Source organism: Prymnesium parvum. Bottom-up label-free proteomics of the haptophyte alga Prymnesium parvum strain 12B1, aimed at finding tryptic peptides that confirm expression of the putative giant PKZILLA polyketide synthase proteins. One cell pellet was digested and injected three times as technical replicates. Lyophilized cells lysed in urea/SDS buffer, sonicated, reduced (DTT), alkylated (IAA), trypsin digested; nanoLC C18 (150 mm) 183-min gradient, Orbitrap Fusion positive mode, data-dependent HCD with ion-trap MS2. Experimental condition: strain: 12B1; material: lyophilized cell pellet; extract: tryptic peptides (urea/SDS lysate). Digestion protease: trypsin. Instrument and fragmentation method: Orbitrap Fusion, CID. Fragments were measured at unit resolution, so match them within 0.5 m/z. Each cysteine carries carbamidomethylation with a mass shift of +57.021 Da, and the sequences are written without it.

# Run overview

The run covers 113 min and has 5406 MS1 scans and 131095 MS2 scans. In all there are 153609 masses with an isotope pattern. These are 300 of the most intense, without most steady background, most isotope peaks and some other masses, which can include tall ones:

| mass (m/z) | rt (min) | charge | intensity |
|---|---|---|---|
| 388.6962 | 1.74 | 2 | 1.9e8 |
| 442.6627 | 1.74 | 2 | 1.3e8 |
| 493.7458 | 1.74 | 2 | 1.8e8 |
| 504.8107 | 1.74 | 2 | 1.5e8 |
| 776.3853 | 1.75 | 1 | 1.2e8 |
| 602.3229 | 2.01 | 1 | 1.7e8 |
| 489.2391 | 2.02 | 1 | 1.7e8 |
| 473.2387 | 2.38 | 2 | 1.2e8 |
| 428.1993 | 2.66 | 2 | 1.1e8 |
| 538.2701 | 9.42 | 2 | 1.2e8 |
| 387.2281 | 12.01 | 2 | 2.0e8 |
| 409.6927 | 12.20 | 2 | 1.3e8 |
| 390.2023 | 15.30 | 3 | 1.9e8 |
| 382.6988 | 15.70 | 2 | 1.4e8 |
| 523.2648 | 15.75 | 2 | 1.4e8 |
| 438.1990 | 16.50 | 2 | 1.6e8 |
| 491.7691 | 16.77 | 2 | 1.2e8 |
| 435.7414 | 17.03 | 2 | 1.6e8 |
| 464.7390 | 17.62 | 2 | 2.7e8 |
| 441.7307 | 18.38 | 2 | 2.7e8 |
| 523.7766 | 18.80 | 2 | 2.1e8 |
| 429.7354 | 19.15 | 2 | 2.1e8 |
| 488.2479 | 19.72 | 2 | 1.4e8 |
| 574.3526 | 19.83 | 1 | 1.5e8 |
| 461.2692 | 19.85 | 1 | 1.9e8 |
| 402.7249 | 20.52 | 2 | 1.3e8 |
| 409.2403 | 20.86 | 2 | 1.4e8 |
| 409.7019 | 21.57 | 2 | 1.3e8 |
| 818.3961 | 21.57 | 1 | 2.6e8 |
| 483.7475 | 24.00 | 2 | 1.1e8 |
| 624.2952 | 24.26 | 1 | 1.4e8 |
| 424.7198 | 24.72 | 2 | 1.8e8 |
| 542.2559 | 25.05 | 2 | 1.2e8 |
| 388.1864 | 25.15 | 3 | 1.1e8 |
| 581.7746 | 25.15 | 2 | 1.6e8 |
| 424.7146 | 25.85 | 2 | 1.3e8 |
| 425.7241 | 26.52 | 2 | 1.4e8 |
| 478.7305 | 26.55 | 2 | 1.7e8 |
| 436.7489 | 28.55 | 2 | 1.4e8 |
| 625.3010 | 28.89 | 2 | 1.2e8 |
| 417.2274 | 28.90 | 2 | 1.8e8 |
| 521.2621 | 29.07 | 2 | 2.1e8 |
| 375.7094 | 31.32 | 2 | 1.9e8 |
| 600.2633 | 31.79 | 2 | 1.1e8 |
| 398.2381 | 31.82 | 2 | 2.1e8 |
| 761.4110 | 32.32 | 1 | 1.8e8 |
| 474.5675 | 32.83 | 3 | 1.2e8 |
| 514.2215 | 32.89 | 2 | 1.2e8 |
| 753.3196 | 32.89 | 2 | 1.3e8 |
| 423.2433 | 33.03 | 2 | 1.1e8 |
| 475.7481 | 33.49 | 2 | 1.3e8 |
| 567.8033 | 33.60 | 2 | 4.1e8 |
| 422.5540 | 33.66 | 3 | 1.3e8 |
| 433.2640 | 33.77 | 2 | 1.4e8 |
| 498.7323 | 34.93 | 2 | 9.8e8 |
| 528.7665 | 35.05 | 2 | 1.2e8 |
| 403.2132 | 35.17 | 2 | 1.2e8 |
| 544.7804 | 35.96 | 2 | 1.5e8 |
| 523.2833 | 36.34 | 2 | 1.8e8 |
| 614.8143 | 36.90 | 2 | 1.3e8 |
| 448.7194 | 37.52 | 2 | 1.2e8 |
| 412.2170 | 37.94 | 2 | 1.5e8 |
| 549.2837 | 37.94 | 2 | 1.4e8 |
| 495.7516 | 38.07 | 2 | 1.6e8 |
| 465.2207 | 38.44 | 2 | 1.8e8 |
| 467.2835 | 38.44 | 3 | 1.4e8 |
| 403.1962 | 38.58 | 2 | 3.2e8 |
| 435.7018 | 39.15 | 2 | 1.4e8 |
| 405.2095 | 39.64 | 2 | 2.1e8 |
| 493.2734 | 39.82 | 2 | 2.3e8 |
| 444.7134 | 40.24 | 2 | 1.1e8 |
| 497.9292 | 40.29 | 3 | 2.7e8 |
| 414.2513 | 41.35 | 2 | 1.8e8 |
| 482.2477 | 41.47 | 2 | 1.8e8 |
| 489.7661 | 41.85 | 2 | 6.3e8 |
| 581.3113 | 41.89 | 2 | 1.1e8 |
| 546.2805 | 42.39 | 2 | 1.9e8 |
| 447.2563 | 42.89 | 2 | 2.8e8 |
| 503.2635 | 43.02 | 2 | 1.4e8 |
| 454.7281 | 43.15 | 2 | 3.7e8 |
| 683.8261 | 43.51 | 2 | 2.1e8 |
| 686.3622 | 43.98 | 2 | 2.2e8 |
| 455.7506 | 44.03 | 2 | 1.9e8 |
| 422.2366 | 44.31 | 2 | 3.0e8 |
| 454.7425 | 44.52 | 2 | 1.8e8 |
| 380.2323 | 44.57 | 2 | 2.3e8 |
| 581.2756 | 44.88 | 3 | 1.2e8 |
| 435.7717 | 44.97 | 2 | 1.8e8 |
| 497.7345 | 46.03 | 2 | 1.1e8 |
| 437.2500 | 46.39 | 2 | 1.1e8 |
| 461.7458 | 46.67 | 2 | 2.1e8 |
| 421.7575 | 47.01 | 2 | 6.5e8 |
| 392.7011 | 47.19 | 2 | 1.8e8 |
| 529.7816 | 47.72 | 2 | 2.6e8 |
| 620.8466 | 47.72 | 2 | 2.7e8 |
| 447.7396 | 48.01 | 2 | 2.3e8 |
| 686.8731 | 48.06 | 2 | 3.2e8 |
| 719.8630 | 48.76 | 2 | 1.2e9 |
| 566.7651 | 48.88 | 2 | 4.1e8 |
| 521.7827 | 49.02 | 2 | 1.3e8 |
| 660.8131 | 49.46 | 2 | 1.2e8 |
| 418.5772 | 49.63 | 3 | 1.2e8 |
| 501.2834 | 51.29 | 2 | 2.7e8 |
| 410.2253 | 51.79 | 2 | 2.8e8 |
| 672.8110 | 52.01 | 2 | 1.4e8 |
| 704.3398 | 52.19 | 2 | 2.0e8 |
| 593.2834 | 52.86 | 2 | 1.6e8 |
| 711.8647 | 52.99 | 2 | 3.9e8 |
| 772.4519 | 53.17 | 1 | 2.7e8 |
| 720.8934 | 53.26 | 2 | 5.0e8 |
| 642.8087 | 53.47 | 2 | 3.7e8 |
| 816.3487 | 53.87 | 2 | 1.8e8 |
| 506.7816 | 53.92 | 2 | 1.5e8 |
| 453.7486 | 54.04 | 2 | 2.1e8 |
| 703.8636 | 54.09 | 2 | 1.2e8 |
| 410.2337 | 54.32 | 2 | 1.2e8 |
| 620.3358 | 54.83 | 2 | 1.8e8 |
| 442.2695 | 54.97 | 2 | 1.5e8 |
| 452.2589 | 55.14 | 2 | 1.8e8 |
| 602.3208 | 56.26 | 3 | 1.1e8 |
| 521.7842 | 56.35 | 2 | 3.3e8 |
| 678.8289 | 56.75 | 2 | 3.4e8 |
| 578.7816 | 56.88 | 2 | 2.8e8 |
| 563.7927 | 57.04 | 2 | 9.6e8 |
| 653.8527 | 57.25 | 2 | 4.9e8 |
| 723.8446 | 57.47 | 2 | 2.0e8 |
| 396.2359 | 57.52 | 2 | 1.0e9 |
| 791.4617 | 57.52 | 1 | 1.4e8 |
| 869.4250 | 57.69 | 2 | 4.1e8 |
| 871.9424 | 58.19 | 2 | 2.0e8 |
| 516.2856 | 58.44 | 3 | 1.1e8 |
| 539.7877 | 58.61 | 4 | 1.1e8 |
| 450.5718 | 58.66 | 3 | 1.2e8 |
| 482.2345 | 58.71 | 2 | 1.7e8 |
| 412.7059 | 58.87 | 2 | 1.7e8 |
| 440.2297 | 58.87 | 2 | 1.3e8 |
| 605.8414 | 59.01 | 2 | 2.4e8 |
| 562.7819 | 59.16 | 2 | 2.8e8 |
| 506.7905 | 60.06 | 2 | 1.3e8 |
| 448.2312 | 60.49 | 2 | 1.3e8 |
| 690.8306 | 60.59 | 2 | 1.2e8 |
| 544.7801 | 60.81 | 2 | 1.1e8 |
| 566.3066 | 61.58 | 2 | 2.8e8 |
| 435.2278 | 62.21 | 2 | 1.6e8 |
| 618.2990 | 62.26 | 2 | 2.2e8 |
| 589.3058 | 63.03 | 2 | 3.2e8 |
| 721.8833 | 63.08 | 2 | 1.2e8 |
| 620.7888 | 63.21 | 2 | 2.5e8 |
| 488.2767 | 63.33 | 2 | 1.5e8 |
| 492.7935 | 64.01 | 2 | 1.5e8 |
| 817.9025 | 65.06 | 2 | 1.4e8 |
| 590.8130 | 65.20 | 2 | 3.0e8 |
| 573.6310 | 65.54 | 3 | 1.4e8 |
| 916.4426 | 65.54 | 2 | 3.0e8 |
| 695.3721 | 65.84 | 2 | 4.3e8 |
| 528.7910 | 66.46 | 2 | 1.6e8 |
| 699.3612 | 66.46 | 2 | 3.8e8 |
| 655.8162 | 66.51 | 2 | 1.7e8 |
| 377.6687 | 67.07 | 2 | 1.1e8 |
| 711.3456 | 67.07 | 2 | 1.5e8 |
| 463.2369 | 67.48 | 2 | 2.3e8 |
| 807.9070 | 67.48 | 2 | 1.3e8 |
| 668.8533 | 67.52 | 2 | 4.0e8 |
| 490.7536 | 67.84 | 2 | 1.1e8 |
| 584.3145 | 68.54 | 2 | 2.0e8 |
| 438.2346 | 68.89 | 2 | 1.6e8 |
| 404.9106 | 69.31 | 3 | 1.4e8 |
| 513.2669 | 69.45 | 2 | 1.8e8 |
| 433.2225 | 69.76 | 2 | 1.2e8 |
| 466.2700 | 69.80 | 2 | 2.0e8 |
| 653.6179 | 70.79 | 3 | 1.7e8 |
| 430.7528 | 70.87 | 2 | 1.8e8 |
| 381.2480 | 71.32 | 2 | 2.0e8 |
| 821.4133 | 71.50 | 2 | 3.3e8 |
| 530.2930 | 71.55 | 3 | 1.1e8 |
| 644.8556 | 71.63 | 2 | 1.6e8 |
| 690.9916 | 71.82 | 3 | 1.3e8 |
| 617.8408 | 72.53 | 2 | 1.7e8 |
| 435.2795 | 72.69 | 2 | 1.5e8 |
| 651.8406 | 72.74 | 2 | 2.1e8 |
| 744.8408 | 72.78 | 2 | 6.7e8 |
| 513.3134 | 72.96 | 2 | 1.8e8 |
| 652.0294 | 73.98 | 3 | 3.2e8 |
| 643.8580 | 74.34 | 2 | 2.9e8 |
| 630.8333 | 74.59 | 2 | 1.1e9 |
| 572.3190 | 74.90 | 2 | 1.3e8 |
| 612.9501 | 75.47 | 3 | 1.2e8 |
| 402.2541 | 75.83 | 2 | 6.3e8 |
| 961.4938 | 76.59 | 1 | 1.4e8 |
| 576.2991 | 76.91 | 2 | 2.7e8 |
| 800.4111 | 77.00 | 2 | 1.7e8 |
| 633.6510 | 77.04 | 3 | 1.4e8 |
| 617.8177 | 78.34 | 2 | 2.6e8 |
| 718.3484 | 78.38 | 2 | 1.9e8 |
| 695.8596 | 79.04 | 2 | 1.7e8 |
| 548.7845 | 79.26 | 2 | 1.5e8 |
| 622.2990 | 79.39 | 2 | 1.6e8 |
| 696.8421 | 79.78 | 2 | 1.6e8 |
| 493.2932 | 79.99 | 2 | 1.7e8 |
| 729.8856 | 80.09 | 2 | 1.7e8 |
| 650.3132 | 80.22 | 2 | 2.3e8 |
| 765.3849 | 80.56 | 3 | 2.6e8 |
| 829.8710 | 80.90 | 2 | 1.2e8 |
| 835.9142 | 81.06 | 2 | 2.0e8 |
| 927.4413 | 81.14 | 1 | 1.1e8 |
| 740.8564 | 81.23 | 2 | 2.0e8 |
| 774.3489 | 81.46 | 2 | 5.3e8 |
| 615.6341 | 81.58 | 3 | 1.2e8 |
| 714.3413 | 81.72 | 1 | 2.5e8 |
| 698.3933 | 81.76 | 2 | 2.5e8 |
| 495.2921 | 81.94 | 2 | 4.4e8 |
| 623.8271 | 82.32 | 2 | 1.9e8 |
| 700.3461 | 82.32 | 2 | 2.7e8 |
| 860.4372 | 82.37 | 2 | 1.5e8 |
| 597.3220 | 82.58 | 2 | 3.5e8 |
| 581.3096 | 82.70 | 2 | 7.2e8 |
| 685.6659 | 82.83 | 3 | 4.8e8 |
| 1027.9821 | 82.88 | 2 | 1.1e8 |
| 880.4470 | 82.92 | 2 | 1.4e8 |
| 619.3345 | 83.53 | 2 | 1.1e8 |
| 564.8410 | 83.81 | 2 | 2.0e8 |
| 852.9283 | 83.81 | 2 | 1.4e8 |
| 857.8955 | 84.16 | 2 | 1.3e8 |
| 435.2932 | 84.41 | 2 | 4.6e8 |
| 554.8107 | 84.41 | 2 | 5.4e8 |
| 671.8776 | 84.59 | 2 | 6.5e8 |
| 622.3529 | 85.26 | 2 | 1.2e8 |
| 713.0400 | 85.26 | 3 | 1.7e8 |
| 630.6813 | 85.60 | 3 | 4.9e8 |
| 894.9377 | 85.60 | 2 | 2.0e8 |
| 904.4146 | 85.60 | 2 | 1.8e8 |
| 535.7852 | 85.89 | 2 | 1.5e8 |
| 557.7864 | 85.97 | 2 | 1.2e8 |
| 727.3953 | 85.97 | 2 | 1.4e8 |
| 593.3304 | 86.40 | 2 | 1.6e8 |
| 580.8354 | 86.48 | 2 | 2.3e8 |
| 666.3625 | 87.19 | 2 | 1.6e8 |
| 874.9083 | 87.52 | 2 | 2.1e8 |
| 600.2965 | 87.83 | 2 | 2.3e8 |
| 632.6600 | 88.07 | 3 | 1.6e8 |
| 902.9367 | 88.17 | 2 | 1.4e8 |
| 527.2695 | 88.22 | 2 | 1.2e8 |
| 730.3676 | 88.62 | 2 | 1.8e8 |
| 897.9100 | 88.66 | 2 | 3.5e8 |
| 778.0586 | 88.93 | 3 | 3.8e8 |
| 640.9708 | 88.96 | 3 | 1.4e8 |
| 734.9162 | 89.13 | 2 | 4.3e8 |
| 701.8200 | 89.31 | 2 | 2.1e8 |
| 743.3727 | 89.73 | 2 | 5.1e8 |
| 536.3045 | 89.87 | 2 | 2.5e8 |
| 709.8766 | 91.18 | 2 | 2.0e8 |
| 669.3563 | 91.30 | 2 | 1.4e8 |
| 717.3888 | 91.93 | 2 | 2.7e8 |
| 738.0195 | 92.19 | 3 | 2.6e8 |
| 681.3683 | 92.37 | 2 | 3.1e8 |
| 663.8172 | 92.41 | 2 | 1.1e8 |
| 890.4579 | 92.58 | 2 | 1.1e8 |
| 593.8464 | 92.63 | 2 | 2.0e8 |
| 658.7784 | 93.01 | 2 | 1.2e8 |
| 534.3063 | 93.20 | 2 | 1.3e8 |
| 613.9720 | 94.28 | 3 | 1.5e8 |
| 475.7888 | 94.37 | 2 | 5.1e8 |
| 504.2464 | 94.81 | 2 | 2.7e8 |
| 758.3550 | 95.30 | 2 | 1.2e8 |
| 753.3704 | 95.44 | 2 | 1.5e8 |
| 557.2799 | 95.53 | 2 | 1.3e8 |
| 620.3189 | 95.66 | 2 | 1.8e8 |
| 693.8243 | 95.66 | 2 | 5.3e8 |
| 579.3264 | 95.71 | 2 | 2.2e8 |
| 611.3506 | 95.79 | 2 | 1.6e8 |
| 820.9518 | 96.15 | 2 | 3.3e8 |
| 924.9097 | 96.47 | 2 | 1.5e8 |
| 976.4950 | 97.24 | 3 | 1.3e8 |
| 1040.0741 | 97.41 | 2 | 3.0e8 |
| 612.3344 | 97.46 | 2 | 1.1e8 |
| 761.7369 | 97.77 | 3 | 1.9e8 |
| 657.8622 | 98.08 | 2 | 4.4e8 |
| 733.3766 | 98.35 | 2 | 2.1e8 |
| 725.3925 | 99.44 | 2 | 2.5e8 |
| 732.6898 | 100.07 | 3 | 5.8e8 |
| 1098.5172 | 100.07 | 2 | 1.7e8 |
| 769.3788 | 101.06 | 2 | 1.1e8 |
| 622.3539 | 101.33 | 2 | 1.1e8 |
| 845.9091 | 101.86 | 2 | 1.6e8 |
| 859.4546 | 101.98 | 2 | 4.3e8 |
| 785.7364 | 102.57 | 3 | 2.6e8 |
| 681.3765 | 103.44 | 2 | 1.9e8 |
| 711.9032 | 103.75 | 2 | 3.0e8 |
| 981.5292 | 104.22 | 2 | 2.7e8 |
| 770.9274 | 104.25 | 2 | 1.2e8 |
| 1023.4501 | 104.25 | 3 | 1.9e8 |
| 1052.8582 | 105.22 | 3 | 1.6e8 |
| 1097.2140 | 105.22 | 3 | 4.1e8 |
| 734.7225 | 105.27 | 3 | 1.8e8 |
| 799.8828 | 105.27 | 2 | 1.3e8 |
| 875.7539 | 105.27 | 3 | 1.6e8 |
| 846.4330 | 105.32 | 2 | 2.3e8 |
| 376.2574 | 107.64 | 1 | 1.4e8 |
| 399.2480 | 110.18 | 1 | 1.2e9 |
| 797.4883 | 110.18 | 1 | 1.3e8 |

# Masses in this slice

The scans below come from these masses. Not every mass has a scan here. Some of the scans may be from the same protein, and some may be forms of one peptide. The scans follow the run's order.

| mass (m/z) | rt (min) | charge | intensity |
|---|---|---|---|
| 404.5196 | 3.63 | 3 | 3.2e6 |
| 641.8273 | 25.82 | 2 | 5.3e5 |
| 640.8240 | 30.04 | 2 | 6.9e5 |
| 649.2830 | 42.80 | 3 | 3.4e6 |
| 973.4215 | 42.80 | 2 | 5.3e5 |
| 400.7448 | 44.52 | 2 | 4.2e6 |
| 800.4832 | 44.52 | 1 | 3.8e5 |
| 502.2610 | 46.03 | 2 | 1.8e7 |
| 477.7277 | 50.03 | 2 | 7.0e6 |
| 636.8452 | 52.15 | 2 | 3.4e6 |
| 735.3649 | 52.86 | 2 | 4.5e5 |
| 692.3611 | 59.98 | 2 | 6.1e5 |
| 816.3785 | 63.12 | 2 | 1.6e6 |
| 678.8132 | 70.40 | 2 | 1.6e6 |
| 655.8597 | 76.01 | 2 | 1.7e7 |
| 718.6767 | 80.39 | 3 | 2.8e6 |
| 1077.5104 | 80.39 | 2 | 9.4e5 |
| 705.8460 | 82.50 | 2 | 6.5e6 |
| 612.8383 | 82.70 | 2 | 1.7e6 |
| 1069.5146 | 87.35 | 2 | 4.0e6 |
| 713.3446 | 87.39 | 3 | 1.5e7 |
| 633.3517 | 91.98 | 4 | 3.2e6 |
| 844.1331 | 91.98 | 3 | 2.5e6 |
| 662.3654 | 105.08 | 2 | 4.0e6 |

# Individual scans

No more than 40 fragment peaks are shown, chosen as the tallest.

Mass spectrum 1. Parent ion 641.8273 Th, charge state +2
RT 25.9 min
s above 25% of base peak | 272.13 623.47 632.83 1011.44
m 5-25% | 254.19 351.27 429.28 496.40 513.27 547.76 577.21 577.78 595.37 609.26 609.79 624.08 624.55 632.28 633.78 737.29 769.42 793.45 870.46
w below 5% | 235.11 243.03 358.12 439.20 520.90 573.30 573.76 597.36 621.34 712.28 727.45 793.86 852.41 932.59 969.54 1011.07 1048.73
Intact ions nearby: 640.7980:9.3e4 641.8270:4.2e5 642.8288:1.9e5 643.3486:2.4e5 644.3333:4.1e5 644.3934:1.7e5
Peptide candidates:
* ELAVTHGSHFGK 0.99
From: Flavodoxin-like domain-containing protein (AB1Y20_004401, A0AB34IYQ8)
Fragment assignments: 351.27 y3, 632.28 y6, 769.42 y7, 870.46 y8, 969.54 y9, 520.90 y10++, 577.21 y11++, 243.03 b2, 932.59 b9, 852.41 y8-H2O, 496.40 b5-H2O, 632.83 precursor-H2O++

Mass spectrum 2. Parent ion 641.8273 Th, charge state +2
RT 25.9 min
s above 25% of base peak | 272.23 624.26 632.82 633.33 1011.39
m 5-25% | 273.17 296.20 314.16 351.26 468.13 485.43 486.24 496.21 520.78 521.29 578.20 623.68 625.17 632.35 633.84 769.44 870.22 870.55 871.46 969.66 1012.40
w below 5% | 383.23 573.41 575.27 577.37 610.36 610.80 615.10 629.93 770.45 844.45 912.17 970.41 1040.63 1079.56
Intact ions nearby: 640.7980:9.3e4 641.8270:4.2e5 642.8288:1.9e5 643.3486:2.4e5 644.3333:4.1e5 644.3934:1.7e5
Same precursor as scan 1 and at about the same time. Recurring here: scan 1's y3, y6, y7, y8, y9, y10++ and y11++.
Peptide candidates:
* ELAVTHGSHFGK 0.99
From: Flavodoxin-like domain-containing protein (AB1Y20_004401, A0AB34IYQ8)
Fragment assignments: 351.26 y3, 575.27 y5, 632.35 y6, 769.44 y7, 870.55 y8, 969.66 y9, 485.43 y9++, 1040.63 y10, 520.78 y10++, 577.37 y11++, 314.16 b3, 1079.56 b10, 296.20 b3-H2O, 496.21 b5-H2O, 486.24 a5, 632.82 precursor-H2O++, 770.45 y7 iso1, 871.46 y8 iso1

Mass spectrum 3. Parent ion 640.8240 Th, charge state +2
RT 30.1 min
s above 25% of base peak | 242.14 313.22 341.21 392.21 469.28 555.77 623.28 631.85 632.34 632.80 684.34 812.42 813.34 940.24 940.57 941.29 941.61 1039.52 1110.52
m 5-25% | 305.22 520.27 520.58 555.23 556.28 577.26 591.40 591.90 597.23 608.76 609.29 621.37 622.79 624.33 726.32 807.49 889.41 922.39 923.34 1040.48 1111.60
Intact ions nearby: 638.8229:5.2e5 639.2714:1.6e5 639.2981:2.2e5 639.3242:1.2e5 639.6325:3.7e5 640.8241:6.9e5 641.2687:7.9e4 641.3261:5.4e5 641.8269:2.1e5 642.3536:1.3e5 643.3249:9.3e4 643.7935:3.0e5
Peptide candidates:
* VAAVQQEYSASK 0.99
From: PX domain-containing protein (AB1Y20_007837, A0AB34IVE6)
Fragment assignments: 305.22 y3, 392.21 y4, 555.23 y5, 684.34 y6, 812.42 y7, 940.57 y8, 1039.52 y9, 520.27 y9++, 1110.52 y10, 555.77 y10++, 591.40 y11++, 242.14 b3, 341.21 b4, 469.28 b5, 597.23 b6, 726.32 b7, 889.41 b8, 922.39 y8-H2O, 313.22 a4, 631.85 precursor-H2O++, 813.34 y7 iso1, 1040.48 y9 iso1, 1111.60 y10 iso1

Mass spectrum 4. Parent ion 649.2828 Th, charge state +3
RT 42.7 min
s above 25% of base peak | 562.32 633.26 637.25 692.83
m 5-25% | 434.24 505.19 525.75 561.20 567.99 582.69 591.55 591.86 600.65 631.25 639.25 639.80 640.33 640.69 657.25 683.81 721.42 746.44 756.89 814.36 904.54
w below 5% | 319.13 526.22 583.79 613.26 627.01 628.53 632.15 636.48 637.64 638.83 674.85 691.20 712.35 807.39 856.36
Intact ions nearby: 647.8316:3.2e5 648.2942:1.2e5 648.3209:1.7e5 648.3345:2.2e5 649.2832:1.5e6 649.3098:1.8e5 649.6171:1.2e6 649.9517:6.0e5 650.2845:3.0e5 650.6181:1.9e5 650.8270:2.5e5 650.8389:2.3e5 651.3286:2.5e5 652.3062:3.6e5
Peptide candidates:
* EPHGGSPYGCGTLAGADGSR 0.90
From: Flavodoxin-like domain-containing protein (AB1Y20_004401, A0AB34IYQ8)
Fragment assignments: 319.13 y3, 434.24 y4, 505.19 y5, 562.32 y6, 633.26 y7, 746.44 y8, 904.54 y10, 561.20 y12++, 657.25 b13++, 692.83 b14++, 721.42 b15++, 756.89 b16++, 814.36 b17++, 807.39 b8-H2O, 591.86 b12-H2O++, 683.81 b14-H2O++, 712.35 b15-H2O++

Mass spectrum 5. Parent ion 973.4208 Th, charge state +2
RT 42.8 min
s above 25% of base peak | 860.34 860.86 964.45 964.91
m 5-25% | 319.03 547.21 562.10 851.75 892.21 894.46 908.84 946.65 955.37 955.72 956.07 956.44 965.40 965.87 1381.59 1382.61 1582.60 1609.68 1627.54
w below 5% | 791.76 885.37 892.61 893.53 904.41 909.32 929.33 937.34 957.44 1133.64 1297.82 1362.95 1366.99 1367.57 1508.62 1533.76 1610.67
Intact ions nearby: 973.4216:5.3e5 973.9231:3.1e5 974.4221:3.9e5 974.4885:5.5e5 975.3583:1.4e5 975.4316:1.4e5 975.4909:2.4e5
The same neutral mass as scan 4, in a different charge state and at about the same time. The peaks in common include scan 4's y3, y6 and y10.
Peptide candidates:
* EPHGGSPYGCGTLAGADGSR 0.90
From: Flavodoxin-like domain-containing protein (AB1Y20_004401, A0AB34IYQ8)
Fragment assignments: 319.03 y3, 562.10 y6, 904.41 y10, 1381.59 y14, 1582.60 y17, 791.76 y17++, 860.34 y18++, 908.84 y19++, 1627.54 b17, 1508.62 y16-NH3, 547.21 b6-H2O, 1609.68 b17-H2O, 964.45 precursor-H2O++, 1382.61 y14 iso1, 1610.67 b17-H2O iso1

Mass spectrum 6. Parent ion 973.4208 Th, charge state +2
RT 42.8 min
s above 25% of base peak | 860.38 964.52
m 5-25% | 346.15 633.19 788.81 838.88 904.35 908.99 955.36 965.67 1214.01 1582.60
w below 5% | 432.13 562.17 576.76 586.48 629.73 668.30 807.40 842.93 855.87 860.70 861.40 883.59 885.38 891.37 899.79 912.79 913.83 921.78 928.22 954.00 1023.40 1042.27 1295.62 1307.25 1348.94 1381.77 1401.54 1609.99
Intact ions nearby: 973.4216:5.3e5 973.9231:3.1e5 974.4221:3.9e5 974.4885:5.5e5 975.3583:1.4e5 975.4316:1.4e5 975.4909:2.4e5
The same precursor as scan 5 and at about the same time. Recurring here: that scan's y6, y10, y17, y18++ and y19++.
Peptide candidates:
* EPHGGSPYGCGTLAGADGSR 0.90
From: Flavodoxin-like domain-containing protein (AB1Y20_004401, A0AB34IYQ8)
Fragment assignments: 562.17 y6, 633.19 y7, 904.35 y10, 1582.60 y17, 860.38 y18++, 908.99 y19++, 1042.27 b10, 346.15 b3-H2O, 807.40 b8-H2O, 1295.62 b13-H2O, 964.52 precursor-H2O++

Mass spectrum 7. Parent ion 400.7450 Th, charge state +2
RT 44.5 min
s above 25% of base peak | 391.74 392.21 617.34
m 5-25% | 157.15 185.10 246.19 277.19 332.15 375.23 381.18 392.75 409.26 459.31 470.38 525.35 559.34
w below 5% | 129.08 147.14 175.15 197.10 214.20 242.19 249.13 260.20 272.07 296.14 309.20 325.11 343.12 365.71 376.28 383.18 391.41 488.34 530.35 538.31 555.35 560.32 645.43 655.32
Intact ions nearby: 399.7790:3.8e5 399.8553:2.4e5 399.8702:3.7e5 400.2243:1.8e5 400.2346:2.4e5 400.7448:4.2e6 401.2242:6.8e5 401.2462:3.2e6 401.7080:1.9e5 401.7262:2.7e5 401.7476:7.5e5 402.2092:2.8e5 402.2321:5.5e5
Peptide candidates:
* QIALEVK 0.85
* something else 0.15
From: Flavodoxin-like domain-containing protein (AB1Y20_004401, A0AB34IYQ8)
Fragment assignments: 147.14 y1, 246.19 y2, 375.23 y3, 488.34 y4, 559.34 y5, 242.19 b2, 555.35 b5, 129.08 y1-H2O, 470.38 y4-H2O, 655.32 y6-NH3, 296.14 b3-NH3, 409.26 b4-NH3, 538.31 b5-NH3, 214.20 a2, 392.21 precursor-H2O++, 376.28 y3 iso1, 560.32 y5 iso1

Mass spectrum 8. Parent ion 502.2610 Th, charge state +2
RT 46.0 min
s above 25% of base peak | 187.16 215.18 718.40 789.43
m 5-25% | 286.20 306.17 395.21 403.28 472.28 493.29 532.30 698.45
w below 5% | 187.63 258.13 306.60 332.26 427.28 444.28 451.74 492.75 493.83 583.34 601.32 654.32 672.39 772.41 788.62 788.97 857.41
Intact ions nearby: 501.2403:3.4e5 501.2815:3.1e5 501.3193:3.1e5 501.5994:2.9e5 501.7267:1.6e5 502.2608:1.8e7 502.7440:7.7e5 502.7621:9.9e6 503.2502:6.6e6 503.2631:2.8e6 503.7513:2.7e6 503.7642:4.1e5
Peptide candidates:
* TLAWEAGQK 0.99
From: Enoyl-[acyl-carrier-protein] reductase (NADH) (AB1Y20_005054, A0AB34J283)
Fragment assignments: 332.26 y3, 403.28 y4, 532.30 y5, 718.40 y6, 789.43 y7, 395.21 y7++, 215.18 b2, 286.20 b3, 472.28 b4, 601.32 b5, 672.39 b6, 857.41 b8, 583.34 b5-H2O, 654.32 b6-H2O, 187.16 a2, 444.28 a4, 493.29 precursor-H2O++

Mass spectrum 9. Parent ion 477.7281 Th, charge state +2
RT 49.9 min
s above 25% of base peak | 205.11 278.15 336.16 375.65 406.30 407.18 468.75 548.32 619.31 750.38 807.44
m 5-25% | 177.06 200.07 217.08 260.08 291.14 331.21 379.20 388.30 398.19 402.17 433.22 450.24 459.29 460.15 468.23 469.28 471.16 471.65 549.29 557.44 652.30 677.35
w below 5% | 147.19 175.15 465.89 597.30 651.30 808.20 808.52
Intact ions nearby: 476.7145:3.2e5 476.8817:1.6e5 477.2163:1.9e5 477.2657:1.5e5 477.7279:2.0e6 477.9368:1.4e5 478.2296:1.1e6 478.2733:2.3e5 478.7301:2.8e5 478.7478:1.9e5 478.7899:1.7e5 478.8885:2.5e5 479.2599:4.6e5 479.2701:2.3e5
Peptide candidates:
* FGMAAAQMK 0.99
From: Flavodoxin-like domain-containing protein (AB1Y20_004401, A0AB34IYQ8)
Fragment assignments: 147.19 y1, 278.15 y2, 406.30 y3, 548.32 y5, 619.31 y6, 750.38 y7, 375.65 y7++, 807.44 y8, 205.11 b2, 336.16 b3, 407.18 b4, 549.29 b6, 677.35 b7, 260.08 y2-H2O, 388.30 y3-H2O, 459.29 y4-H2O, 177.06 a2, 379.20 a4, 450.24 a5, 460.15 b5-H2O or y4-NH3, 468.75 precursor-H2O++

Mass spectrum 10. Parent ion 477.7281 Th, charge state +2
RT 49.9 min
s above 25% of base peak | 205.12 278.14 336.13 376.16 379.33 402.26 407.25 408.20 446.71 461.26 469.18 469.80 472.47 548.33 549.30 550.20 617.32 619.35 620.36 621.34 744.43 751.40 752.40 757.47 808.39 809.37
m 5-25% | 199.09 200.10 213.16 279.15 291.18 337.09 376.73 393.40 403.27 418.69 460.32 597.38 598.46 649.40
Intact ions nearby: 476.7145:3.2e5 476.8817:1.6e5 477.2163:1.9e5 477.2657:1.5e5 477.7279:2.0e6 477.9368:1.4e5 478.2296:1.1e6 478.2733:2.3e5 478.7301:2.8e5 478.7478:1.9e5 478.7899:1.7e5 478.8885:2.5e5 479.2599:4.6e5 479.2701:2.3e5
Same precursor as scan 9 and at about the same time. Recurring here: that scan's b2, b3, b4, y2, y5 and y6.
Peptide candidates:
* FGMAAAQMK 0.99
From: Flavodoxin-like domain-containing protein (AB1Y20_004401, A0AB34IYQ8)
Fragment assignments: 278.14 y2, 548.33 y5, 619.35 y6, 376.16 y7++, 205.12 b2, 336.13 b3, 407.25 b4, 808.39 b8, 460.32 b5-H2O or y4-NH3

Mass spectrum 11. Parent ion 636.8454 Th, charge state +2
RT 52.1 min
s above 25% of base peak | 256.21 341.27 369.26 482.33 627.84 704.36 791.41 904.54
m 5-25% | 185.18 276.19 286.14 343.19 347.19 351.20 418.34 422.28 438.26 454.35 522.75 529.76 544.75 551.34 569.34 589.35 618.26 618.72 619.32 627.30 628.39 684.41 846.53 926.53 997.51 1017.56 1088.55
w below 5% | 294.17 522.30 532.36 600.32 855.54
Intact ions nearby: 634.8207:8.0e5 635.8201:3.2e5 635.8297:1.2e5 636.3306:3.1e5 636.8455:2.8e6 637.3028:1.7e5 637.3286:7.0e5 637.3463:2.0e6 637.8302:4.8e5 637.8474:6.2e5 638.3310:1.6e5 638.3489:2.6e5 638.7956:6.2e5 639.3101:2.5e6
Peptide candidates:
* IAAIISDGNAATR 0.99
From: Pyruvate, water dikinase (AB1Y20_008811, A0AB34IRL0)
Fragment assignments: 276.19 y2, 347.19 y3, 418.34 y4, 532.36 y5, 589.35 y6, 704.36 y7, 791.41 y8, 904.54 y9, 1017.56 y10, 1088.55 y11, 544.75 y11++, 185.18 b2, 256.21 b3, 369.26 b4, 482.33 b5, 569.34 b6, 684.41 b7, 855.54 b9, 926.53 b10, 997.51 b11, 286.14 y6-H2O++, 351.20 b4-H2O, 551.34 b6-H2O, 341.27 a4, 454.35 a5, 627.84 precursor-H2O++

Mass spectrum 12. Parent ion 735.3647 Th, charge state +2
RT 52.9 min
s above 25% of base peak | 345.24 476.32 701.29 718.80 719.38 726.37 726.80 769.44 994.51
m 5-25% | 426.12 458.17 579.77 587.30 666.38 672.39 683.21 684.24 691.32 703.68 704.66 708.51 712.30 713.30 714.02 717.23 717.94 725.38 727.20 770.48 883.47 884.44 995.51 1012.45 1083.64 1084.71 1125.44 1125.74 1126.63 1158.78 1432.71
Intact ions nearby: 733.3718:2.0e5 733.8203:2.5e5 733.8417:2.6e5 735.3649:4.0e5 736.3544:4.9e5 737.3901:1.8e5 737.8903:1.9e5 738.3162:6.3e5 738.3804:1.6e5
Peptide candidates:
* ADTVAENPPVMPTK 0.99
From: Flavodoxin-like domain-containing protein (AB1Y20_004401, A0AB34IYQ8)
Fragment assignments: 345.24 y3, 476.32 y4, 672.39 y6, 769.44 y7, 883.47 y8, 1012.45 y9, 1083.64 y10, 458.17 b5, 587.30 b6, 701.29 b7, 994.51 b10, 1125.44 b11, 684.24 b7-NH3, 726.80 precursor-H2O++, 770.48 y7 iso1, 884.44 y8 iso1, 1084.71 y10 iso1

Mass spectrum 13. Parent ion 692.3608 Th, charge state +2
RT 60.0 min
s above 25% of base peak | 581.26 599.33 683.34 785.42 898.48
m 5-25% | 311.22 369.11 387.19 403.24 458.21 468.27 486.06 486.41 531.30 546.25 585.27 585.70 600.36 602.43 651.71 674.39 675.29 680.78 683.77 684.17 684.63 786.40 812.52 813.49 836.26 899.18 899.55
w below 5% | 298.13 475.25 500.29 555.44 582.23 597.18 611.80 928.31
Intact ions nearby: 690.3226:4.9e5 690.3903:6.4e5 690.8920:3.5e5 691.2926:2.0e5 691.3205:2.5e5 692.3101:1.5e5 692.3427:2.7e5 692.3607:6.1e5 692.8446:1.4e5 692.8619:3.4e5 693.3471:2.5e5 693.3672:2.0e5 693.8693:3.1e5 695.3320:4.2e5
Peptide candidates:
* ESVAVLPAAADGGAR 0.90
From: Nucleoside phosphorylase domain-containing protein (AB1Y20_014158, A0AB34IDH5)
Fragment assignments: 475.25 y5, 546.25 y6, 785.42 y9, 898.48 y10, 387.19 b4, 486.06 b5, 599.33 b6, 298.13 b3-H2O, 369.11 b4-H2O, 468.27 b5-H2O, 581.26 b6-H2O, 683.34 precursor-H2O++, 582.23 b6-H2O iso1, 786.40 y9 iso1

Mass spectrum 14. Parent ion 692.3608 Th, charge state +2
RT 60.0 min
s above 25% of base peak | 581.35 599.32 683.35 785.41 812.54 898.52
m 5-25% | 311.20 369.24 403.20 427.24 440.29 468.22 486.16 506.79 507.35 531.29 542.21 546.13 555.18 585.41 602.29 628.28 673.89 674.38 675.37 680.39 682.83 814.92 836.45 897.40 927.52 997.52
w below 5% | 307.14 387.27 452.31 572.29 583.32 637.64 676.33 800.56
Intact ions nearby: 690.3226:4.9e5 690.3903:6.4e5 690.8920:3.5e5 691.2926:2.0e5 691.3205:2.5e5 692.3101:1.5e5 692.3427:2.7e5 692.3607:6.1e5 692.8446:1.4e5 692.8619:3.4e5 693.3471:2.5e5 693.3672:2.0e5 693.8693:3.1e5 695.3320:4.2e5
The same precursor as scan 13 and at about the same time. Recurring here: scan 13's b4, b5, b6, y6, y9 and y10.
Peptide candidates:
* ESVAVLPAAADGGAR 0.90
From: Nucleoside phosphorylase domain-containing protein (AB1Y20_014158, A0AB34IDH5)
Fragment assignments: 546.13 y6, 785.41 y9, 898.52 y10, 997.52 y11, 387.27 b4, 486.16 b5, 599.32 b6, 369.24 b4-H2O, 468.22 b5-H2O, 581.35 b6-H2O, 683.35 precursor-H2O++

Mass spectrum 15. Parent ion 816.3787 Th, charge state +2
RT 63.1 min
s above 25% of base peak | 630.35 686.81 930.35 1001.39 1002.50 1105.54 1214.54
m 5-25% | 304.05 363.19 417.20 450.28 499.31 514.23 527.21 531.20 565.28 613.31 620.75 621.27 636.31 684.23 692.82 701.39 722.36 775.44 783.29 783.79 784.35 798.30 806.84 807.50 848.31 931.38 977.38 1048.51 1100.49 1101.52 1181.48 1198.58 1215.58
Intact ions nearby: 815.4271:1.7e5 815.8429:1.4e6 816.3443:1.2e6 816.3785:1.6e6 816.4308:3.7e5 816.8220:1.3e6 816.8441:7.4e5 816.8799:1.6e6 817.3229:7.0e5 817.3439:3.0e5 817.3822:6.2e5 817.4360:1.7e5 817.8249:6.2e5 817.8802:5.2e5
Peptide candidates:
* MGAPGIGAEDEVATADK 0.90
From: Flavodoxin-like domain-containing protein (AB1Y20_004401, A0AB34IYQ8)
Fragment assignments: 848.31 y8, 977.38 y9, 1048.51 y10, 1105.54 y11, 686.81 y14++, 722.36 y15++, 527.21 b6, 1198.58 b13, 417.20 y4-NH3, 499.31 a6, 807.50 precursor-H2O++

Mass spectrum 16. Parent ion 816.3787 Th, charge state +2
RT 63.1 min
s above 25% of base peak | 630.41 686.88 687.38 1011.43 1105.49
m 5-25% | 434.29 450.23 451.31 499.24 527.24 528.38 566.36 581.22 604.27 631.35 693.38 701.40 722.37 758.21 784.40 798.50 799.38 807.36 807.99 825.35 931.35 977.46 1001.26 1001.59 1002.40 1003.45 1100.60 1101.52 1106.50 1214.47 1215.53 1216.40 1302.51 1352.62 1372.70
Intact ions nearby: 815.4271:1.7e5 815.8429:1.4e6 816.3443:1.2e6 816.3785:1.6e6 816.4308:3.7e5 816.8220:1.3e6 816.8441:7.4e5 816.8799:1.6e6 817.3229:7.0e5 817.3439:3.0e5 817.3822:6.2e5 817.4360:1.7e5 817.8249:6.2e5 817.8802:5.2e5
The same precursor as scan 15 and at about the same time. The peaks in common include that scan's b6, y9, y11, y14++ and y15++.
Peptide candidates:
* MGAPGIGAEDEVATADK 0.90
From: Flavodoxin-like domain-containing protein (AB1Y20_004401, A0AB34IYQ8)
Fragment assignments: 434.29 y4, 604.27 y6, 977.46 y9, 1105.49 y11, 1372.70 y14, 686.88 y14++, 722.37 y15++, 527.24 b6, 784.40 b9, 566.36 b7-H2O, 1352.62 b15-H2O, 499.24 a6, 807.36 precursor-H2O++, 528.38 b6 iso1, 1106.50 y11 iso1

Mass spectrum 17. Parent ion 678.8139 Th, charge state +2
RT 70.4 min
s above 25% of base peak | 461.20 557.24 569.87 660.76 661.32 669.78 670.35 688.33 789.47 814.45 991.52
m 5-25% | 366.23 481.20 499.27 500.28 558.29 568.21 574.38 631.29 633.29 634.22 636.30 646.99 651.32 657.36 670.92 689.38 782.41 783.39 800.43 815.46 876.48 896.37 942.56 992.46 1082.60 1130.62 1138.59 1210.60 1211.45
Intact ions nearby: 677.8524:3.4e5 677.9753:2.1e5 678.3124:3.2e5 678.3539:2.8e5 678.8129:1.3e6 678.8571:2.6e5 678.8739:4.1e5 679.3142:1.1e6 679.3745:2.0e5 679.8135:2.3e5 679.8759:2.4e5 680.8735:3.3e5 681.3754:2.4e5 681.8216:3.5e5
Peptide candidates:
* AFM[+15.9949]DSTGGLWQK 0.99
From: Flavodoxin-like domain-containing protein (AB1Y20_004401, A0AB34IYQ8)
Fragment assignments: 461.20 y3, 574.38 y4, 631.29 y5, 688.33 y6, 789.47 y7, 876.48 y8, 991.52 y9, 1138.59 y10, 569.87 y10++, 366.23 b3, 481.20 b4, 568.21 b5, 896.37 b9, 1082.60 b10, 1210.60 b11, 651.32 b6-H2O, 669.78 precursor-H2O++, 689.38 y6 iso1, 992.46 y9 iso1, 1211.45 b11 iso1

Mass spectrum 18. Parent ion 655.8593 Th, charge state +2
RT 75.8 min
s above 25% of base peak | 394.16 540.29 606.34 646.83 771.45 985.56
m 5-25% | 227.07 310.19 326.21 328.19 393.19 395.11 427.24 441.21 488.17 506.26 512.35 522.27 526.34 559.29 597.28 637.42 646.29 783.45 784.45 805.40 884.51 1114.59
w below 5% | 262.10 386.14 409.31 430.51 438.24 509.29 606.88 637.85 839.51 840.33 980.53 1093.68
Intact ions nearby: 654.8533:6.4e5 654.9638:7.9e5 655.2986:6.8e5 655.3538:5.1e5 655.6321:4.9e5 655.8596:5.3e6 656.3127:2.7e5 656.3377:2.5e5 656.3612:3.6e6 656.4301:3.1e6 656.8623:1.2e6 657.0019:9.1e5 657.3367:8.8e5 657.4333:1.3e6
Peptide candidates:
* VPETLPDEVLAK 0.99
From: Flavodoxin-like domain-containing protein (AB1Y20_004401, A0AB34IYQ8)
Fragment assignments: 559.29 y5, 771.45 y7, 386.14 y7++, 884.51 y8, 985.56 y9, 1114.59 y10, 606.34 y11++, 326.21 b3, 427.24 b4, 540.29 b5, 637.42 b6, 980.53 b9, 1093.68 b10, 597.28 y11-H2O++, 409.31 b4-H2O, 522.27 b5-H2O, 512.35 a5, 646.83 precursor-H2O++

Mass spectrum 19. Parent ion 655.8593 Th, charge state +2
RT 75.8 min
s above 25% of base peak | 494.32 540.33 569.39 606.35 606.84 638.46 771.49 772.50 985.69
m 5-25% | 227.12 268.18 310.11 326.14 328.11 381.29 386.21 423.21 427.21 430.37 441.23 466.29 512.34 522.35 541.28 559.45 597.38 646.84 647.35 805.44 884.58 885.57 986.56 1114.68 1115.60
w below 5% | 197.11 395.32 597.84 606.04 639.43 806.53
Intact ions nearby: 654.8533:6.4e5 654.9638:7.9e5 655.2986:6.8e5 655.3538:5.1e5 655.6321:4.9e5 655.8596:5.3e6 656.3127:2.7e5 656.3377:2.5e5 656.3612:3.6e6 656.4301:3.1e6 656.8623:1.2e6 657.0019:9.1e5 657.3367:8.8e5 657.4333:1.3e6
The same precursor as scan 18 and at about the same time. Recurring here: that scan's b5, y5, y7, y7++, y8, y9, y10 and y11++.
Peptide candidates:
* VPETLPDEVLAK 0.99
From: Flavodoxin-like domain-containing protein (AB1Y20_004401, A0AB34IYQ8)
Fragment assignments: 430.37 y4, 559.45 y5, 771.49 y7, 386.21 y7++, 884.58 y8, 985.69 y9, 1114.68 y10, 606.35 y11++, 197.11 b2, 326.14 b3, 427.21 b4, 540.33 b5, 597.38 y11-H2O++, 522.35 b5-H2O, 512.34 a5, 646.84 precursor-H2O++, 541.28 b5 iso1, 772.50 y7 iso1, 885.57 y8 iso1, 986.56 y9 iso1, 1115.60 y10 iso1

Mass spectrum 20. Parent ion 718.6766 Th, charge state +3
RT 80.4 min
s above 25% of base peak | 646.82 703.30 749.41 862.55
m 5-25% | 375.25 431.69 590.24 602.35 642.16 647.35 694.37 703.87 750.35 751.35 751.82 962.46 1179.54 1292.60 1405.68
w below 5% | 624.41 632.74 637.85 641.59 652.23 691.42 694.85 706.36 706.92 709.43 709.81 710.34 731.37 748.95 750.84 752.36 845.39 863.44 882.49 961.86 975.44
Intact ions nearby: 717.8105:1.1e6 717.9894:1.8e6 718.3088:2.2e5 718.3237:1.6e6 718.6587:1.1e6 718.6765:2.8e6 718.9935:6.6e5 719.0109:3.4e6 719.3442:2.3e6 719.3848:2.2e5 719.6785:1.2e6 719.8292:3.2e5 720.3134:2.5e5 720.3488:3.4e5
Peptide candidates:
* SLESGKFDEDAILPDGSVM[+15.9949]K 0.90
From: Enoyl-[acyl-carrier-protein] reductase (NADH) (AB1Y20_005054, A0AB34J283)
Fragment assignments: 652.23 y6, 862.55 y8, 431.69 y8++, 602.35 b6, 1179.54 b11, 590.24 b11++, 1292.60 b12, 646.82 b12++, 751.82 b14++, 845.39 y8-NH3, 703.30 y13++ or b13++, 749.41 y7 or b7, 863.44 y8 iso1

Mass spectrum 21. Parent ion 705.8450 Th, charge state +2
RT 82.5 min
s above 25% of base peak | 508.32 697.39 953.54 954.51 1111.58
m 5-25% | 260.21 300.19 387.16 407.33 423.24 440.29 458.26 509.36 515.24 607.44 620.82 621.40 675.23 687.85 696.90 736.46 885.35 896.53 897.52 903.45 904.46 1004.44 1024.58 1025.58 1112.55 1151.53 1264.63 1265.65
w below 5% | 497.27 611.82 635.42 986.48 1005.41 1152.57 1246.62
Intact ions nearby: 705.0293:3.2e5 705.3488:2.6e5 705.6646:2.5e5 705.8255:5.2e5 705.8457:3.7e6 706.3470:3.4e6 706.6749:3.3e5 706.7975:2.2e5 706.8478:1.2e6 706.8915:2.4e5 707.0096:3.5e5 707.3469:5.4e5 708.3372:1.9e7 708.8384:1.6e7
Peptide candidates:
* GLESAGCEVTFLK 0.99
From: Flavodoxin-like domain-containing protein (AB1Y20_004401, A0AB34IYQ8)
Fragment assignments: 260.21 y2, 407.33 y3, 508.32 y4, 607.44 y5, 736.46 y6, 896.53 y7, 953.54 y8, 1024.58 y9, 1111.58 y10, 620.82 y11++, 300.19 b3, 387.16 b4, 458.26 b5, 515.24 b6, 675.23 b7, 903.45 b9, 1004.44 b10, 1151.53 b11, 1264.63 b12, 611.82 y11-H2O++, 440.29 b5-H2O, 497.27 b6-H2O, 885.35 b9-H2O, 986.48 b10-H2O, 1246.62 b12-H2O, 696.90 precursor-H2O++, 509.36 y4 iso1, 897.52 y7 iso1, 904.46 b9 iso1, 954.51 y8 iso1, 1005.41 b10 iso1, 1025.58 y9 iso1, 1112.55 y10 iso1, 1152.57 b11 iso1, 1265.65 b12 iso1

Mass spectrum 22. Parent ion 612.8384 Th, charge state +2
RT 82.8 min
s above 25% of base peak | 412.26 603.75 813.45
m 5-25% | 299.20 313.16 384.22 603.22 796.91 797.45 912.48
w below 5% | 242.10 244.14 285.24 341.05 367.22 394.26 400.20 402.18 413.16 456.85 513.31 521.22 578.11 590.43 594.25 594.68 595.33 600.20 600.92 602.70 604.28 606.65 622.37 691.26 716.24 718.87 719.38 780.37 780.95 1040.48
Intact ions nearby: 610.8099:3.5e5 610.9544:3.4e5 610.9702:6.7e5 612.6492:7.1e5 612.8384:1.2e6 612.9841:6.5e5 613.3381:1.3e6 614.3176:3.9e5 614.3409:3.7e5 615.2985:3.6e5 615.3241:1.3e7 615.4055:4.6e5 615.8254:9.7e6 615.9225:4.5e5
Peptide candidates:
* ALGAVPLPEAMR 0.99
From: Pyruvate, water dikinase (AB1Y20_008811, A0AB34IRL0)
Fragment assignments: 603.22 y5, 813.45 y7, 912.48 y8, 456.85 y8++, 1040.48 y10, 242.10 b3, 313.16 b4, 412.26 b5, 622.37 b7, 719.38 b8, 394.26 b5-H2O, 285.24 a4, 384.22 a5, 603.75 precursor-H2O++, 413.16 b5 iso1

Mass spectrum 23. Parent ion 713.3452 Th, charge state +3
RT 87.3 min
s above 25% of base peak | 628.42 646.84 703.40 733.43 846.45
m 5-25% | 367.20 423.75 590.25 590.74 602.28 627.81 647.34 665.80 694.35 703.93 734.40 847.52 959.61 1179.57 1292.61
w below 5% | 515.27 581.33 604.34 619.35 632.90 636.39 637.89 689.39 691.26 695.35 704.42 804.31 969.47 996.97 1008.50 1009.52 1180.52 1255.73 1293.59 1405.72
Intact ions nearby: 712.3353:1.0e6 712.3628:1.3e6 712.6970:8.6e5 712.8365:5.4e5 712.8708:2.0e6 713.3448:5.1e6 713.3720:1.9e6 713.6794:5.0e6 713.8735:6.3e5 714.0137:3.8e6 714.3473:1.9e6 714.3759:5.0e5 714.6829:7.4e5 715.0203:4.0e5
Relative to scan 20, this peptide measures about 15.99 Da lighter. Recurring here: scan 20's b6, b11, b11++, b12 and b12++. Shifted by that mass: scan 20's y6 to 636.39, y8 to 846.45.
Peptide candidates:
* SLESGKFDEDAILPDGSVMK 0.90
From: Enoyl-[acyl-carrier-protein] reductase (NADH) (AB1Y20_005054, A0AB34J283)
Fragment assignments: 636.39 y6, 733.43 y7, 367.20 y7++, 846.45 y8, 959.61 y9, 969.47 y18++, 602.28 b6, 1179.57 b11, 590.25 b11++, 1292.61 b12, 646.84 b12++, 1405.72 b13, 703.40 b13++, 619.35 y6-NH3, 581.33 b11-H2O++, 694.35 b13-H2O++, 734.40 y7 iso1, 847.52 y8 iso1, 1180.52 b11 iso1, 1293.59 b12 iso1

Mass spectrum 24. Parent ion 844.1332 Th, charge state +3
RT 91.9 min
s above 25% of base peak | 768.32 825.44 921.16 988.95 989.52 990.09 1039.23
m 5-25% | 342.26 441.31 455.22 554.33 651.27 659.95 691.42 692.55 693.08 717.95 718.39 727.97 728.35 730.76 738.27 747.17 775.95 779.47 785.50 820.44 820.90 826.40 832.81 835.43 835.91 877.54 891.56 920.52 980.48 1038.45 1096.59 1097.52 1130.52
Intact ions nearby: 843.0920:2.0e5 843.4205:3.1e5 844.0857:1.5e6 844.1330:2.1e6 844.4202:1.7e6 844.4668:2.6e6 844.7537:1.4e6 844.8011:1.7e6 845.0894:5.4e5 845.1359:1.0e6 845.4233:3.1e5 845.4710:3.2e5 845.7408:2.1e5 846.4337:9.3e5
Peptide candidates:
* IDILVHSLANGPEVTRPLLETSR 0.90
From: Enoyl-[acyl-carrier-protein] reductase (NADH) (AB1Y20_005054, A0AB34J283)
Fragment assignments: 718.39 y6, 651.27 y11++, 728.35 y13++, 820.90 y15++, 920.52 y17++, 989.52 y18++, 659.95 y18+++, 1038.45 y19++, 693.08 y19+++, 730.76 y20+++, 768.32 y21+++, 342.26 b3, 455.22 b4, 554.33 b5, 691.42 b6, 891.56 b8, 775.95 y14-H2O++

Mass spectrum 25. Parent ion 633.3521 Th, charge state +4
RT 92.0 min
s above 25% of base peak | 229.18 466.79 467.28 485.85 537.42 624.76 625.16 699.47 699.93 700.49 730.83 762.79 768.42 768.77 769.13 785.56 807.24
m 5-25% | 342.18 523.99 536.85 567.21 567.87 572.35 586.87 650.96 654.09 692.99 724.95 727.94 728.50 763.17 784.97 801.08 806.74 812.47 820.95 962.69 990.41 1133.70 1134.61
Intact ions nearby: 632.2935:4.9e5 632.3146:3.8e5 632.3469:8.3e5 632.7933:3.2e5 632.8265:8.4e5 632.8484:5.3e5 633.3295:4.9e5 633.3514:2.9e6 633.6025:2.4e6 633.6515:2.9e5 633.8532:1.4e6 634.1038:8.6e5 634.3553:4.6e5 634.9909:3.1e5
The same neutral mass as scan 24, at another charge and at about the same time. Shared peaks include scan 24's b3, y11++, y13++, y19+++ and y21+++.
Peptide candidates:
* IDILVHSLANGPEVTRPLLETSR 0.99
From: Enoyl-[acyl-carrier-protein] reductase (NADH) (AB1Y20_005054, A0AB34J283)
Fragment assignments: 536.85 y9++, 650.96 y11++, 699.47 y12++, 466.79 y12+++, 727.94 y13++, 485.85 y13+++, 784.97 y14++, 523.99 y14+++, 692.99 y19+++, 768.42 y21+++, 806.74 y22+++, 229.18 b2, 342.18 b3, 962.69 b9, 1133.70 b11

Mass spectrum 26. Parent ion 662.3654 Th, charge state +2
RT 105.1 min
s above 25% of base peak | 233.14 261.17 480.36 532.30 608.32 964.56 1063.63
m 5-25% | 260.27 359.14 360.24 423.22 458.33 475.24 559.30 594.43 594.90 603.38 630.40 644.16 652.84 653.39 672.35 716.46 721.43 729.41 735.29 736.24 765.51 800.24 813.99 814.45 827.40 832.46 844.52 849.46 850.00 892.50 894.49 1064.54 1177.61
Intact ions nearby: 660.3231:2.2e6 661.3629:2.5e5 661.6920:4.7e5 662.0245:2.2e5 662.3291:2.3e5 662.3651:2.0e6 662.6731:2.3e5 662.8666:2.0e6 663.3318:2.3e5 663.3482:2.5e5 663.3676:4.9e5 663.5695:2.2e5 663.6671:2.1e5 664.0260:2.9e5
Peptide candidates:
* FLVDQLQGYLK 0.99
From: Pyruvate, water dikinase (AB1Y20_008811, A0AB34IRL0)
Fragment assignments: 260.27 y2, 423.22 y3, 480.36 y4, 608.32 y5, 721.43 y6, 849.46 y7, 964.56 y8, 1063.63 y9, 532.30 y9++, 261.17 b2, 360.24 b3, 475.24 b4, 603.38 b5, 716.46 b6, 844.52 b7, 1177.61 b10, 832.46 y7-NH3, 458.33 b4-NH3, 827.40 b7-NH3, 233.14 a2, 653.39 precursor-H2O++

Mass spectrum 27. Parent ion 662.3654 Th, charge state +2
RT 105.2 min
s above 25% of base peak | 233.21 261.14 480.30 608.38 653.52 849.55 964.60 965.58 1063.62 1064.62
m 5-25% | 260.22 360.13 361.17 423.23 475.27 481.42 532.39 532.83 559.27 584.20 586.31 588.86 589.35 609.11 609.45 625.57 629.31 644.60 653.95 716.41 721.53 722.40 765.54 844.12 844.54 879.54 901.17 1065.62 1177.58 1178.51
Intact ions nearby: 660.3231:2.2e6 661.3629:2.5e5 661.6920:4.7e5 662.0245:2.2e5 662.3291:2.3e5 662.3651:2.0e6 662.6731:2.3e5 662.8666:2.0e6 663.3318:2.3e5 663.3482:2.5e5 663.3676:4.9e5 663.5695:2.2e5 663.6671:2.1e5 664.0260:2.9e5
Same precursor as scan 26 and at about the same time. Shared peaks include scan 26's y3, y4, y5, y6, y7, y8, y9 and y9++.
Peptide candidates:
* FLVDQLQGYLK 0.99
From: Pyruvate, water dikinase (AB1Y20_008811, A0AB34IRL0)
Fragment assignments: 260.22 y2, 423.23 y3, 480.30 y4, 608.38 y5, 721.53 y6, 849.55 y7, 964.60 y8, 1063.62 y9, 532.39 y9++, 588.86 y10++, 261.14 b2, 360.13 b3, 475.27 b4, 716.41 b6, 844.54 b7, 1177.58 b10, 586.31 b5-NH3, 233.21 a2, 653.52 precursor-H2O++, 361.17 b3 iso1, 481.42 y4 iso1, 722.40 y6 iso1, 965.58 y8 iso1, 1178.51 b10 iso1

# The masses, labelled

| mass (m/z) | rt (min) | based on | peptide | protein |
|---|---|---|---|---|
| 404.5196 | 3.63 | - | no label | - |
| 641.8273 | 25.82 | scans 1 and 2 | ELAVTHGSHFGK | Flavodoxin-like domain-containing protein (A0AB34IYQ8) |
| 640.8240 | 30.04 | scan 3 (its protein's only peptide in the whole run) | VAAVQQEYSASK | PX domain-containing protein (A0AB34IVE6) (rests on one peptide) |
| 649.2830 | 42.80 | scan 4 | EPHGGSPYGCGTLAGADGSR | Flavodoxin-like domain-containing protein (A0AB34IYQ8) |
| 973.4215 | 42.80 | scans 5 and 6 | EPHGGSPYGCGTLAGADGSR | Flavodoxin-like domain-containing protein (A0AB34IYQ8) |
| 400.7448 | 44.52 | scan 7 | QIALEVK | Flavodoxin-like domain-containing protein (A0AB34IYQ8) |
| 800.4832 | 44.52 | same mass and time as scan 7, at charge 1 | QIALEVK | Flavodoxin-like domain-containing protein (A0AB34IYQ8) |
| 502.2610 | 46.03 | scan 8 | TLAWEAGQK | Enoyl-[acyl-carrier-protein] reductase (NADH) (A0AB34J283) |
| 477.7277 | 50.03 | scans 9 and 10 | FGMAAAQMK | Flavodoxin-like domain-containing protein (A0AB34IYQ8) |
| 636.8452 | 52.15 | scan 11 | IAAIISDGNAATR | Pyruvate, water dikinase (A0AB34IRL0) |
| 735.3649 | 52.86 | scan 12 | ADTVAENPPVMPTK | Flavodoxin-like domain-containing protein (A0AB34IYQ8) |
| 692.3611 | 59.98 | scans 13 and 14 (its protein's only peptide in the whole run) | ESVAVLPAAADGGAR | Nucleoside phosphorylase domain-containing protein (A0AB34IDH5) (rests on one peptide) |
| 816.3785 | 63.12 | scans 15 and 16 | MGAPGIGAEDEVATADK | Flavodoxin-like domain-containing protein (A0AB34IYQ8) |
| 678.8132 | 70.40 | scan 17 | AFM[+15.9949]DSTGGLWQK | Flavodoxin-like domain-containing protein (A0AB34IYQ8) |
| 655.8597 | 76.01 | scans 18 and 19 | VPETLPDEVLAK | Flavodoxin-like domain-containing protein (A0AB34IYQ8) |
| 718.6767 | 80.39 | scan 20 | SLESGKFDEDAILPDGSVM[+15.9949]K | Enoyl-[acyl-carrier-protein] reductase (NADH) (A0AB34J283) |
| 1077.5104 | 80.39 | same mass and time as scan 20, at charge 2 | SLESGKFDEDAILPDGSVM[+15.9949]K | Enoyl-[acyl-carrier-protein] reductase (NADH) (A0AB34J283) |
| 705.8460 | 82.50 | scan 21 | GLESAGCEVTFLK | Flavodoxin-like domain-containing protein (A0AB34IYQ8) |
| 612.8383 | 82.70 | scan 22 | ALGAVPLPEAMR | Pyruvate, water dikinase (A0AB34IRL0) |
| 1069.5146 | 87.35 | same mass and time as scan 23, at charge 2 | SLESGKFDEDAILPDGSVMK | Enoyl-[acyl-carrier-protein] reductase (NADH) (A0AB34J283) |
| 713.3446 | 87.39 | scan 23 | SLESGKFDEDAILPDGSVMK | Enoyl-[acyl-carrier-protein] reductase (NADH) (A0AB34J283) |
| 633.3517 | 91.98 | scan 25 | IDILVHSLANGPEVTRPLLETSR | Enoyl-[acyl-carrier-protein] reductase (NADH) (A0AB34J283) |
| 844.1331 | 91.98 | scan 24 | IDILVHSLANGPEVTRPLLETSR | Enoyl-[acyl-carrier-protein] reductase (NADH) (A0AB34J283) |
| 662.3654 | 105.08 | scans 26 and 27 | FLVDQLQGYLK | Pyruvate, water dikinase (A0AB34IRL0) |

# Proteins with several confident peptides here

- Scans 1, 2, 4, 5, 6, 7, 9, 10, 12, 15, 16, 17, 18, 19 and 21: 9 peptides of Flavodoxin-like domain-containing protein (AB1Y20_004401, A0AB34IYQ8). These scans cover residues 56-69, 83-89, 91-132, 147-167, 221-240 and 248-259 of its 267 residues.
- Scans 8, 20, 23, 24 and 25: 3 peptides of Enoyl-[acyl-carrier-protein] reductase (NADH) (AB1Y20_005054, A0AB34J283). These scans cover residues 92-111, 160-182 and 245-253 of its 347 residues.
- Scans 11, 22, 26 and 27: 3 peptides of Pyruvate, water dikinase (AB1Y20_008811, A0AB34IRL0). These scans cover residues 467-478, 634-646 and 706-716 of its 1433 residues.